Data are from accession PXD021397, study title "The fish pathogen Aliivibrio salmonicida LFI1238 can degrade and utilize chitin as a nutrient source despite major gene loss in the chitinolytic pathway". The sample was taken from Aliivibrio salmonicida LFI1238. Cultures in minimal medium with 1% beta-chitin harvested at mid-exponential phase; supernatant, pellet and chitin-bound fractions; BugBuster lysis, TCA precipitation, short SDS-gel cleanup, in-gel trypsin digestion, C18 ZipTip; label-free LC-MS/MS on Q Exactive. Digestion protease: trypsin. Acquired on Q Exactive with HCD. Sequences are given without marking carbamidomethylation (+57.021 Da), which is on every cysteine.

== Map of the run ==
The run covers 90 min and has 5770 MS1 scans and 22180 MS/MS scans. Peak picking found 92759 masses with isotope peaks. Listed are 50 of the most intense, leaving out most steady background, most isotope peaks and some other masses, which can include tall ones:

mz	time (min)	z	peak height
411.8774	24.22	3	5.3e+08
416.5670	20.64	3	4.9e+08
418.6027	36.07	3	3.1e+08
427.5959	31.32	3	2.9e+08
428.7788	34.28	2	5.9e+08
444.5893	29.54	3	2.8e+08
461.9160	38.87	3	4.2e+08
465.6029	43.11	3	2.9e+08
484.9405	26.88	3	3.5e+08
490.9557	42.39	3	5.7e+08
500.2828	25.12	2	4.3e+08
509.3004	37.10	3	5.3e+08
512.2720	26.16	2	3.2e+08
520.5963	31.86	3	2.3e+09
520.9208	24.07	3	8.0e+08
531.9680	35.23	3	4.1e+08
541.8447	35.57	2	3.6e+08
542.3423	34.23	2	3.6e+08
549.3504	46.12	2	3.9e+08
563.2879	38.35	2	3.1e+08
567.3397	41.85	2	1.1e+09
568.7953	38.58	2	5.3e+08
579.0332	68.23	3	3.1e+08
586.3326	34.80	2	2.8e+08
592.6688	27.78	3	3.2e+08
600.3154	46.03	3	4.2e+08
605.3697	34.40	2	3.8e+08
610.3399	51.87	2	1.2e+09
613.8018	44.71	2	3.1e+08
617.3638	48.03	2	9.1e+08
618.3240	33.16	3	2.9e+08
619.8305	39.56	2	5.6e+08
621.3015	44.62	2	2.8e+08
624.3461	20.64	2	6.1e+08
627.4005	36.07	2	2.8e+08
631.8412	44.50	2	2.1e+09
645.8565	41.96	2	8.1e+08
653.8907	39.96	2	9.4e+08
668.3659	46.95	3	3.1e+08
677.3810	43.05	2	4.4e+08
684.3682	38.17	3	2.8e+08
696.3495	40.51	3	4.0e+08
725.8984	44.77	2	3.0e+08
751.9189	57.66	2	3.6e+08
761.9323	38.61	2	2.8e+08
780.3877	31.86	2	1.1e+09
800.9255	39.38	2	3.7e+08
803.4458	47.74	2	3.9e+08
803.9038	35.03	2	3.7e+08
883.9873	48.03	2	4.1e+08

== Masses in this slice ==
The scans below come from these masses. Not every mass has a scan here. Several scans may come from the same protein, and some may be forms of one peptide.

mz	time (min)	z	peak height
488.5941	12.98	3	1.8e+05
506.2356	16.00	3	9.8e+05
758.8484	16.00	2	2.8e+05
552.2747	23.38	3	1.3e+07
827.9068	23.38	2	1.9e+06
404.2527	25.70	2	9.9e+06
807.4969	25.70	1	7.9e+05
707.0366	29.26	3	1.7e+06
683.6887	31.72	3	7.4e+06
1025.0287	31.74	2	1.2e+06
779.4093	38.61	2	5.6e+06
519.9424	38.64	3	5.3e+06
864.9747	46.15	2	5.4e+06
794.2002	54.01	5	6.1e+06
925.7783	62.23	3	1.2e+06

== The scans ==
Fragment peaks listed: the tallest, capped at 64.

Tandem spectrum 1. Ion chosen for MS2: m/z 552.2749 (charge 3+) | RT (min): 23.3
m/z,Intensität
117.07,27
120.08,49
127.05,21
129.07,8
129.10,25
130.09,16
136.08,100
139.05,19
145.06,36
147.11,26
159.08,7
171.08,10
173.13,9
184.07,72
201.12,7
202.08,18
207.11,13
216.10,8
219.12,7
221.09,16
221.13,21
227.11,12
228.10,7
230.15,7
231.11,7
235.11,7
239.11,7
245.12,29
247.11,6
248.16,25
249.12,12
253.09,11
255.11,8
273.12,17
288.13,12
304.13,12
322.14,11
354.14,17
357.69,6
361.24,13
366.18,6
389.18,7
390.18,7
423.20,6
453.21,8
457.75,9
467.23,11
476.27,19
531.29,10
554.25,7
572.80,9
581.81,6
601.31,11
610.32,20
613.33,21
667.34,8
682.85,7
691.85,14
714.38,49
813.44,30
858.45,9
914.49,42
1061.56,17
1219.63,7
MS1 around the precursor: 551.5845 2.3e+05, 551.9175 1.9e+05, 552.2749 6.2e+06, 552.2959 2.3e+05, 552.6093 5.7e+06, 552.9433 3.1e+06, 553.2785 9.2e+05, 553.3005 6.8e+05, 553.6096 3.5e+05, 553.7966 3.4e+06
Fragment annotation: {"147.11": "y1 +K", "248.16": "y2 +T", "361.24": "y3 +I", "476.27": "y4 +D", "613.33": "y5 +H", "714.38": "y6 +T", "357.69": "y6++", "813.44": "y7 +V", "914.49": "y8 +T", "457.75": "y8++", "1061.56": "y9 +F", "531.29": "y9++", "581.81": "y10++ +T", "1219.63": "y11 +G", "610.32": "y11++", "691.85": "y12++ +Y", "145.06": "b2 +GS", "202.08": "b3 +G", "273.12": "b4 +A", "129.10": "y1-H2O", "130.09": "y1-NH3", "230.15": "y2-H2O", "572.80": "y10-H2O++", "601.31": "y11-H2O++", "682.85": "y12-H2O++", "127.05": "b2-H2O", "184.07": "b3-H2O", "255.11": "b4-H2O", "117.07": "a2", "245.12": "a4", "129.07": "internal GA", "159.08": "internal GT", "173.13": "internal TV-CO", "201.12": "internal TV", "207.11": "internal AY-CO", "216.10": "internal SGA", "221.09": "internal YG", "221.13": "internal TF-CO", "231.11": "internal TF-H2O", "235.11": "internal AY", "239.11": "internal TH", "249.12": "internal TF", "253.09": "internal HD", "304.13": "internal YGT-H2O", "322.14": "internal YGT", "354.14": "internal THD", "366.18": "internal HDI", "453.21": "internal VTHD", "467.23": "internal THDI", "120.08": "imm(F)", "136.08": "imm(Y)"}
Assignment: GSGAYGTFTVTHDITK
Estimated confidence: 99%

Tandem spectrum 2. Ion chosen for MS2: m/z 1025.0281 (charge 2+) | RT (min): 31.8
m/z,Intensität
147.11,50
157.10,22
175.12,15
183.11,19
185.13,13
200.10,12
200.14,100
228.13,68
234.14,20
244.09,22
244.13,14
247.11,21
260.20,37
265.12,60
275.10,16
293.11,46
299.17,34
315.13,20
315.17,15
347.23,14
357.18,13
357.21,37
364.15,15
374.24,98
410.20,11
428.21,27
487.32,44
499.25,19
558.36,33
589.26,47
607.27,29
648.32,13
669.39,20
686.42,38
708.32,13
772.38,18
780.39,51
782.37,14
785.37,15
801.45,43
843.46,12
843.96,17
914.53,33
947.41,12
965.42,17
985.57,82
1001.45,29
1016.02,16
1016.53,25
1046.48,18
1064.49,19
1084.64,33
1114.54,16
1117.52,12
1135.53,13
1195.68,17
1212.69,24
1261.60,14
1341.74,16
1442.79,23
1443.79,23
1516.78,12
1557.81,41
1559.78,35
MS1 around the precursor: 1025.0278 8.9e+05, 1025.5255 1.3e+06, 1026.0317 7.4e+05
Fragment annotation: {"147.11": "y1 +K", "260.20": "y2 +I", "374.24": "y3 +N", "487.32": "y4 +I", "558.36": "y5 +A", "686.42": "y6 +Q", "801.45": "y7 +D", "914.53": "y8 +L", "985.57": "y9 +A", "1084.64": "y10 +V", "1212.69": "y11 +Q", "1341.74": "y12 +E", "1442.79": "y13 +T", "1557.81": "y14 +D", "843.46": "y15++ +K", "293.11": "b2 +EY", "364.15": "b3 +A", "607.27": "b5 +KD", "708.32": "b6 +T", "965.42": "b8 +EQ", "1064.49": "b9 +V", "1135.53": "b10 +A", "357.21": "y3-NH3", "669.39": "y6-NH3", "1195.68": "y11-NH3", "275.10": "b2-H2O", "589.26": "b5-H2O", "947.41": "b8-H2O", "1046.48": "b9-H2O", "1117.52": "b10-H2O", "265.12": "a2", "1016.02": "prec-H2O++", "185.13": "internal AL", "200.10": "internal QA", "200.14": "internal AK", "228.13": "internal QV", "244.09": "internal DQ", "244.13": "internal KD", "299.17": "internal QVA", "315.13": "internal DQA", "315.17": "internal AKD", "357.18": "internal EQV", "428.21": "internal EQVA", "843.96": "y15++ isotope", "1016.53": "prec-H2O++ isotope", "1443.79": "y13 isotope"}
Assignment: EYAKDTEQVALDQAINIK
Estimated confidence: 99%

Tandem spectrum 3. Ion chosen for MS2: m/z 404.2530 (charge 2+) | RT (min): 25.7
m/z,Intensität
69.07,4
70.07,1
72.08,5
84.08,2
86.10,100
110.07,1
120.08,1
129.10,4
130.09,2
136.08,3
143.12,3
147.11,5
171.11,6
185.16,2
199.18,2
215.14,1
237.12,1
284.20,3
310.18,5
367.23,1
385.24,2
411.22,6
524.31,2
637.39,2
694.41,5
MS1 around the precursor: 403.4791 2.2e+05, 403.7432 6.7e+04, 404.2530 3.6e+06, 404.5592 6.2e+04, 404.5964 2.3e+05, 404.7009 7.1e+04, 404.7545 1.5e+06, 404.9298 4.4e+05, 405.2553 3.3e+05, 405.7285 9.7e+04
Fragment annotation: {"147.11": "y1 +K", "310.18": "y2 +Y", "411.22": "y3 +T", "524.31": "y4 +I", "637.39": "y5 +L", "694.41": "y6 +G", "171.11": "b2 +IG", "284.20": "b3 +L", "129.10": "y1-H2O", "130.09": "y1-NH3", "143.12": "a2", "215.14": "internal IT", "385.24": "internal GLIT", "84.08": "imm(K-NH3)", "86.10": "imm(L/I)", "136.08": "imm(Y)"}
Assignment: IGLITYK
Estimated confidence: 99%

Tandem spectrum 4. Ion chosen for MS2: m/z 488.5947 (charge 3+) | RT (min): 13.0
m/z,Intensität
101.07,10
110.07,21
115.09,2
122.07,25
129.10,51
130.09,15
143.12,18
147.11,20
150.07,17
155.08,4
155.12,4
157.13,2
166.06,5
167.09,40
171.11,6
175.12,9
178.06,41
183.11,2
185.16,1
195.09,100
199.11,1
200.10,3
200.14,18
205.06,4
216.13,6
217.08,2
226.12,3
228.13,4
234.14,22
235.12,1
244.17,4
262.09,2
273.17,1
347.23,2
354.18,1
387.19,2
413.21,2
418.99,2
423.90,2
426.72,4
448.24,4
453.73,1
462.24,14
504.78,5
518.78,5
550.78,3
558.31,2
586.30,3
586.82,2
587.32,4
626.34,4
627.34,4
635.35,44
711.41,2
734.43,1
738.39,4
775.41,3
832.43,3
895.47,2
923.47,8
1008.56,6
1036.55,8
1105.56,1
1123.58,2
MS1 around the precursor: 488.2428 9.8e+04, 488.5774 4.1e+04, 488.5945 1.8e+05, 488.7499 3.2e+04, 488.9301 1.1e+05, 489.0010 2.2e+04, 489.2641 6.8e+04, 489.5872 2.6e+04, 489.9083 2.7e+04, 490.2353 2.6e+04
Fragment annotation: {"147.11": "y1 +K", "234.14": "y2 +S", "347.23": "y3 +L", "558.31": "y10++", "586.82": "y11++ +G", "635.35": "y12++ +P", "423.90": "y12+++", "195.09": "b2 +GH", "129.10": "y1-H2O", "130.09": "y1-NH3", "216.13": "y2-H2O", "626.34": "y12-H2O++", "167.09": "a2", "155.08": "internal PG", "200.10": "internal AQ", "226.12": "internal PGA", "235.12": "internal HP", "354.18": "internal PGAQ", "101.07": "imm(Q)", "110.07": "imm(H)"}
Assignment: GHPGAQIRDNALSK
Estimated confidence: 90%

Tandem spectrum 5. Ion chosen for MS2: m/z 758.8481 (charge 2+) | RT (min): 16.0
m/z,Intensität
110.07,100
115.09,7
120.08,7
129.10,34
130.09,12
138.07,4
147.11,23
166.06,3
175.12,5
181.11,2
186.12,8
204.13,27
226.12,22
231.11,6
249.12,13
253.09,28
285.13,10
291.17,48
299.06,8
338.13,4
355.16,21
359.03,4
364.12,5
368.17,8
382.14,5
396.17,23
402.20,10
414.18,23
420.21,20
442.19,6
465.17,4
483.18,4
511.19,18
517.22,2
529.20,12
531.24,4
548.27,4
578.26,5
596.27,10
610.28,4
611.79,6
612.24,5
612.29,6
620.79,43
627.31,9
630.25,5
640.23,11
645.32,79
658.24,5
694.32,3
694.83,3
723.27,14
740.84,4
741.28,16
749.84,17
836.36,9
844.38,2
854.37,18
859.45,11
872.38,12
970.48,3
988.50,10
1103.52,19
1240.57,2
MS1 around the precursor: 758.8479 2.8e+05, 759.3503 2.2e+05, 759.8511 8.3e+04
Fragment annotation: {"147.11": "y1 +K", "204.13": "y2 +G", "291.17": "y3 +S", "420.21": "y4 +E", "548.27": "y5 +Q", "645.32": "y6 +P", "859.45": "y8 +TL", "988.50": "y9 +E", "1103.52": "y10 +D", "1240.57": "y11 +H", "620.79": "y11++", "694.32": "y12++ +F", "414.18": "b3 +EFH", "529.20": "b4 +D", "658.24": "b5 +E", "872.38": "b7 +TL", "129.10": "y1-H2O", "130.09": "y1-NH3", "186.12": "y2-H2O", "402.20": "y4-H2O", "531.24": "y5-NH3", "627.31": "y6-H2O", "970.48": "y9-H2O", "611.79": "y11-H2O++", "396.17": "b3-H2O", "511.19": "b4-H2O", "640.23": "b5-H2O", "741.28": "b6-H2O", "854.37": "b7-H2O", "249.12": "a2", "630.25": "a5", "844.38": "a7", "749.84": "prec-H2O++", "226.12": "internal PQ", "253.09": "internal HD", "285.13": "internal FH", "355.16": "internal PQE", "364.12": "internal HDE-H2O", "382.14": "internal HDE", "442.19": "internal PQES", "483.18": "internal HDET", "110.07": "imm(H)", "120.08": "imm(F)", "612.29": "y11-H2O++ isotope", "694.83": "y12++ isotope"}
Assignment: EFHDETLPQESGK
Estimated confidence: 99%

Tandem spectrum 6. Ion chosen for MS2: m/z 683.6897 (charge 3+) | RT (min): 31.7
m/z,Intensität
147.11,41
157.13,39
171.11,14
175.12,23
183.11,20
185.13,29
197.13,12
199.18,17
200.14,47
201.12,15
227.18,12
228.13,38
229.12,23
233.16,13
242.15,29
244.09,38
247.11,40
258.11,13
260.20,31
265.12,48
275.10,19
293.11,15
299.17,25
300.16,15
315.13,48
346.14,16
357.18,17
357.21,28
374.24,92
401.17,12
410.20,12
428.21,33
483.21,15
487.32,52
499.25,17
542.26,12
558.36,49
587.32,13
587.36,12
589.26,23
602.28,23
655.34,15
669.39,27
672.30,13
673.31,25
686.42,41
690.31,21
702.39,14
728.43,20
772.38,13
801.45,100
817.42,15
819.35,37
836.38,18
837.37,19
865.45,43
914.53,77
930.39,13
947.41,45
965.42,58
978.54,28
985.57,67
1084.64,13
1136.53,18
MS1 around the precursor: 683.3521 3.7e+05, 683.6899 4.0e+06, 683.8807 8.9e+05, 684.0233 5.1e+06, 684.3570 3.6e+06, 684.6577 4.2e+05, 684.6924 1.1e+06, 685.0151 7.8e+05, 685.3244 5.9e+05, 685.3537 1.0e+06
The same neutral mass as scan 2, at another charge and at about the same time. Shared peaks include scan 2's y3, y4, y5, y6, y7, y8, y9 and y10.
Fragment annotation: {"147.11": "y1 +K", "260.20": "y2 +I", "374.24": "y3 +N", "487.32": "y4 +I", "558.36": "y5 +A", "686.42": "y6 +Q", "801.45": "y7 +D", "914.53": "y8 +L", "985.57": "y9 +A", "1084.64": "y10 +V", "293.11": "b2 +EY", "837.37": "b7", "965.42": "b8 +Q", "483.21": "b8++", "357.21": "y3-NH3", "669.39": "y6-NH3", "275.10": "b2-H2O", "346.14": "b3-H2O", "589.26": "b5-H2O", "690.31": "b6-H2O", "819.35": "b7-H2O", "947.41": "b8-H2O", "673.31": "b12-H2O++", "265.12": "a2", "157.13": "internal AL-CO", "171.11": "internal VA", "185.13": "internal AL", "200.14": "internal AK", "201.12": "internal LD-CO", "228.13": "internal QV", "229.12": "internal LD", "244.09": "internal DQ", "258.11": "internal EQ", "299.17": "internal QVA", "300.16": "internal ALD", "315.13": "internal DQA", "357.18": "internal EQV", "428.21": "internal EQVA"}
Assignment: EYAKDTEQVALDQAINIK
Estimated confidence: 99%

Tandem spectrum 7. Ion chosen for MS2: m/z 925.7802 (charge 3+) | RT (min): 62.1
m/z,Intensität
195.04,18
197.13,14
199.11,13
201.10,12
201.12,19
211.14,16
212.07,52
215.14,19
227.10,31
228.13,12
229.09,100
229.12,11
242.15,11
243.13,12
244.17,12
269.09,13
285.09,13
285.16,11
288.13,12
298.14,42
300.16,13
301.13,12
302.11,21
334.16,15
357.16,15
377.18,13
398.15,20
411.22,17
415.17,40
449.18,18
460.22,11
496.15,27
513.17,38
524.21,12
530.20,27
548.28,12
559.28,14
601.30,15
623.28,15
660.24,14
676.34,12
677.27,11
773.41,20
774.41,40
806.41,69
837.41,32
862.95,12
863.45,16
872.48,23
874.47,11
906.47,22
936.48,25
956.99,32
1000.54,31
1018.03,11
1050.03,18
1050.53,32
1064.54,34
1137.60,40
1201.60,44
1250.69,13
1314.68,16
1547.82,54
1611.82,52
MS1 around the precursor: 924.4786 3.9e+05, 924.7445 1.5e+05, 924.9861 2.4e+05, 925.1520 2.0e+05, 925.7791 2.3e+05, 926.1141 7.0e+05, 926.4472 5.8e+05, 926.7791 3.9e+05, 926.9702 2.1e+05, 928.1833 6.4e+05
Fragment annotation: {"377.18": "y3 +SDR", "524.21": "y4 +M[Oxidation]", "623.28": "y5 +V", "837.41": "y7 +TI", "936.48": "y8 +V", "1064.54": "y9 +Q", "1201.60": "y10 +H", "601.30": "y10++", "1314.68": "y11 +L", "1611.82": "y14 +PEA", "806.41": "y14++", "862.95": "y15++ +L", "906.47": "y16++ +S", "956.99": "y17++ +T", "1050.03": "y18++ +W", "229.09": "b2 +NN", "415.17": "b3 +W", "530.20": "b4 +D", "677.27": "b5 +F", "460.22": "y4-CH4SO", "559.28": "y5-CH4SO", "773.41": "y7-CH4SO", "872.48": "y8-CH4SO", "1000.54": "y9-CH4SO", "1137.60": "y10-CH4SO", "1250.69": "y11-CH4SO", "1547.82": "y14-CH4SO", "774.41": "y14-CH4SO++", "874.47": "y16-CH4SO++", "1018.03": "y18-CH4SO++", "212.07": "b2-NH3", "398.15": "b3-NH3", "513.17": "b4-NH3", "660.24": "b5-NH3", "201.10": "a2", "197.13": "internal TI-H2O", "199.11": "internal PE-CO", "201.12": "internal SL", "211.14": "internal LP", "215.14": "internal TI", "227.10": "internal PE", "228.13": "internal QV", "288.13": "internal WT", "298.14": "internal PEA", "301.13": "internal NW", "302.11": "internal WD", "334.16": "internal FW", "411.22": "internal LPEA", "449.18": "internal WDF", "548.28": "internal PEALH", "676.34": "internal PEALHQ", "863.45": "y15++ isotope", "1050.53": "y18++ isotope"}
Assignment: NNWDFWTSLPEALHQVTIVM[Oxidation]SDR
Estimated confidence: 99%

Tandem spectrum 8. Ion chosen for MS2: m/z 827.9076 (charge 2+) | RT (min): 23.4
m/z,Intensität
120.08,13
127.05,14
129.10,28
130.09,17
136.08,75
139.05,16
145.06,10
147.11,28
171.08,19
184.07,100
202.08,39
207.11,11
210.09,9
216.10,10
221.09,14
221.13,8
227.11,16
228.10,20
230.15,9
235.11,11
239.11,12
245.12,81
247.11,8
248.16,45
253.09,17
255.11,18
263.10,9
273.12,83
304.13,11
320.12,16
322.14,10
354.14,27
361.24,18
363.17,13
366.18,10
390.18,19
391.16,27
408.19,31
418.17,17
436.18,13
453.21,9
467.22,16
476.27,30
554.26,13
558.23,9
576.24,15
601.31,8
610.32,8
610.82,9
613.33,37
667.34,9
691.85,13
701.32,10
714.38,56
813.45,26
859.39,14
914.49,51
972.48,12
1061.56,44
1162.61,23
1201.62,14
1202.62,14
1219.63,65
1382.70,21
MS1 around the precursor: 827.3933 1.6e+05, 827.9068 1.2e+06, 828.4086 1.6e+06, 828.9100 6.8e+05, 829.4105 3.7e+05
The same neutral mass as scan 1, in a different charge state and at about the same time. Shared peaks include scan 1's y5, y6, y7, y8, y9, y11, y11++ and y12++.
Fragment annotation: {"147.11": "y1 +K", "248.16": "y2 +T", "361.24": "y3 +I", "476.27": "y4 +D", "613.33": "y5 +H", "714.38": "y6 +T", "813.45": "y7 +V", "914.49": "y8 +T", "1061.56": "y9 +F", "1162.61": "y10 +T", "1219.63": "y11 +G", "610.32": "y11++", "1382.70": "y12 +Y", "691.85": "y12++", "145.06": "b2 +GS", "202.08": "b3 +G", "273.12": "b4 +A", "436.18": "b5 +Y", "129.10": "y1-H2O", "130.09": "y1-NH3", "230.15": "y2-H2O", "1201.62": "y11-H2O", "601.31": "y11-H2O++", "127.05": "b2-H2O", "184.07": "b3-H2O", "255.11": "b4-H2O", "418.17": "b5-H2O", "576.24": "b7-H2O", "245.12": "a4", "408.19": "a5", "207.11": "internal AY-CO", "216.10": "internal SGA", "221.09": "internal YG", "235.11": "internal AY", "239.11": "internal TH", "253.09": "internal HD", "304.13": "internal YGT-H2O", "322.14": "internal YGT", "354.14": "internal THD", "366.18": "internal HDI", "453.21": "internal VTHD", "467.22": "internal THDI", "120.08": "imm(F)", "136.08": "imm(Y)", "610.82": "y11++ isotope", "1202.62": "y11-H2O isotope"}
Assignment: GSGAYGTFTVTHDITK
Estimated confidence: 99%

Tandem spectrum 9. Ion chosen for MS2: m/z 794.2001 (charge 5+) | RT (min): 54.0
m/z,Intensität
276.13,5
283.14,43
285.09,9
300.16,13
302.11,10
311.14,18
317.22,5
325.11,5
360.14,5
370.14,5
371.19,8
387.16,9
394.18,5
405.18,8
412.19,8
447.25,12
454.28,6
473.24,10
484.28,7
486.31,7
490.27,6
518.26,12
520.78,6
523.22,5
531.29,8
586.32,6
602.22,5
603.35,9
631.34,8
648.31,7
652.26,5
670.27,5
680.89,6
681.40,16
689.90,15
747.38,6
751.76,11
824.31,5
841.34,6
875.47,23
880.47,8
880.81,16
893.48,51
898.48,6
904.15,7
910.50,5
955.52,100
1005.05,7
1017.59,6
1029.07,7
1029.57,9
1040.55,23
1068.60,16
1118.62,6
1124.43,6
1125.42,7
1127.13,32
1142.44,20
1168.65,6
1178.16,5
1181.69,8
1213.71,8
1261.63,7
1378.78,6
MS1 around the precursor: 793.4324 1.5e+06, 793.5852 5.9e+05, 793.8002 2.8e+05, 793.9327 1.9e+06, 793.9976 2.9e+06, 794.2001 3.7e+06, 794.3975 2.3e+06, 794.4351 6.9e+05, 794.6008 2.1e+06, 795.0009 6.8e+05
Fragment annotation: {"317.22": "y3 +AVK", "454.28": "y4 +H", "681.40": "y6 +LN", "893.48": "y8 +PD", "447.25": "y8++", "1040.55": "y9 +F", "520.78": "y9++", "1168.65": "y10 +K", "1378.78": "y12 +PL", "689.90": "y12++", "1029.07": "y17++", "1127.13": "y19++ +PV", "751.76": "y19+++", "880.47": "y23+++", "904.15": "y24+++ +A", "311.14": "b2 +FY", "412.19": "b3 +T", "670.27": "b5 +EE", "841.34": "b7 +GN", "1142.44": "b9 +WD", "875.47": "y8-H2O", "680.89": "y12-H2O++", "1118.62": "y19-NH3++", "394.18": "b3-H2O", "523.22": "b4-H2O", "652.26": "b5-H2O", "824.31": "b7-NH3", "1124.43": "b9-H2O", "1125.42": "b9-NH3", "283.14": "a2", "300.16": "internal DLA", "302.11": "internal WD", "360.14": "internal TEE", "387.16": "internal GNNT", "473.24": "internal FPDL", "486.31": "internal PLKF", "648.31": "internal PDLNHA", "880.81": "y23+++ isotope", "1029.57": "y17++ isotope"}
Assignment: FYTEEGNWDLAGNNTPVFFLRDPLKFPDLNHAVK at M+2
Estimated confidence: 90%
Other contenders: FYTEEGNWDLAGNN[Deamidated]TPVFFLRDPLKFPDLNHAVK at M+1 5%; FYTEEGNWDLAGN[Deamidated]NTPVFFLRDPLKFPDLNHAVK at M+1 5%
The 1 Da shift has two readings: isotope or deamidation.

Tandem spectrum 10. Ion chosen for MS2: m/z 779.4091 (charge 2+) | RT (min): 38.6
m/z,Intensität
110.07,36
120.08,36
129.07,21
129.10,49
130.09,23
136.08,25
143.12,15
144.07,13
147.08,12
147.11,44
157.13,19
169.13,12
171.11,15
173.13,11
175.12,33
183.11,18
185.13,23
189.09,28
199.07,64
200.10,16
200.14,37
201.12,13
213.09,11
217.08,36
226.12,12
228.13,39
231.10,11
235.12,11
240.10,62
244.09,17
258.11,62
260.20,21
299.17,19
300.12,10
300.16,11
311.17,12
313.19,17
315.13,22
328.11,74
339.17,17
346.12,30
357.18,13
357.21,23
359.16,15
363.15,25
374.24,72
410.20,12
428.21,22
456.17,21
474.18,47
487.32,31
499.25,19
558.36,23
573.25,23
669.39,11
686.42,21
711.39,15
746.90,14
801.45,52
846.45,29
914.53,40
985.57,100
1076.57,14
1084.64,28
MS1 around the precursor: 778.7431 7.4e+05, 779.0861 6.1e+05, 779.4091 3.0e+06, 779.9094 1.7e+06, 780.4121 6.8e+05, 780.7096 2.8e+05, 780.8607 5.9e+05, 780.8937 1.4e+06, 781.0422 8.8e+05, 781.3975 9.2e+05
Compared with scan 2, the neutral mass is about 491.24 Da lighter. Recurring here: that scan's y3, y4, y5, y6, y7, y8, y9 and y10. Shifted by that mass: that scan's b6 to 217.08 (b2 here), b8 to 474.18 (b4 here), b9 to 573.25 (b5 here).
Fragment annotation: {"147.11": "y1 +K", "260.20": "y2 +I", "374.24": "y3 +N", "487.32": "y4 +I", "558.36": "y5 +A", "686.42": "y6 +Q", "801.45": "y7 +D", "914.53": "y8 +L", "985.57": "y9 +A", "1084.64": "y10 +V", "217.08": "b2 +DT", "346.12": "b3 +E", "474.18": "b4 +Q", "573.25": "b5 +V", "129.10": "y1-H2O", "130.09": "y1-NH3", "357.21": "y3-NH3", "669.39": "y6-NH3", "199.07": "b2-H2O", "328.11": "b3-H2O", "456.17": "b4-H2O", "189.09": "a2", "143.12": "internal VA-CO", "157.13": "internal AL-CO", "171.11": "internal VA", "185.13": "internal AL", "200.10": "internal QA", "200.14": "internal QV-CO", "213.09": "internal TE-H2O", "228.13": "internal QV", "231.10": "internal TE", "240.10": "internal EQ-H2O", "244.09": "internal DQ", "258.11": "internal EQ", "299.17": "internal QVA", "300.16": "internal ALD", "313.19": "internal QAI", "315.13": "internal DQA", "339.17": "internal EQV-H2O", "357.18": "internal EQV", "359.16": "internal TEQ", "428.21": "internal EQVA"}
Assignment: DTEQVALDQAINIK
Estimated confidence: 99%

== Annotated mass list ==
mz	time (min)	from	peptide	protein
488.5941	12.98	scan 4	GHPGAQIRDNALSK	thiC
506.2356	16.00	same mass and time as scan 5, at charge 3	EFHDETLPQESGK	thiC
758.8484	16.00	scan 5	EFHDETLPQESGK	thiC
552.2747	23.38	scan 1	GSGAYGTFTVTHDITK	catA
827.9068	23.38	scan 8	GSGAYGTFTVTHDITK	catA
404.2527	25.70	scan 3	IGLITYK	thiC
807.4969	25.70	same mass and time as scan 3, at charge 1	IGLITYK	thiC
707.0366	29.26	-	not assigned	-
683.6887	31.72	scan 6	EYAKDTEQVALDQAINIK	thiC
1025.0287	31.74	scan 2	EYAKDTEQVALDQAINIK	thiC
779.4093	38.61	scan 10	DTEQVALDQAINIK	thiC
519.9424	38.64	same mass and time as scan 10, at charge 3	DTEQVALDQAINIK	thiC
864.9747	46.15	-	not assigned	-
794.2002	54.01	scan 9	FYTEEGNWDLAGNNTPVFFLRDPLKFPDLNHAVK at M+2	catA
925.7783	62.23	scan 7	NNWDFWTSLPEALHQVTIVM[Oxidation]SDR	catA

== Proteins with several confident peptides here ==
- Scans 1, 7, 8 and 9: 3 peptides of Catalase (catA, Q3LSM1). These scans cover residues 56-71, 114-147 and 159-181 of its 483 residues.
- Scans 2, 3, 4, 5, 6 and 10: 5 peptides of Phosphomethylpyrimidine synthase (thiC, B6EGV1). These scans cover residues 509-515, 526-539, 561-573 and 596-613 of its 648 residues.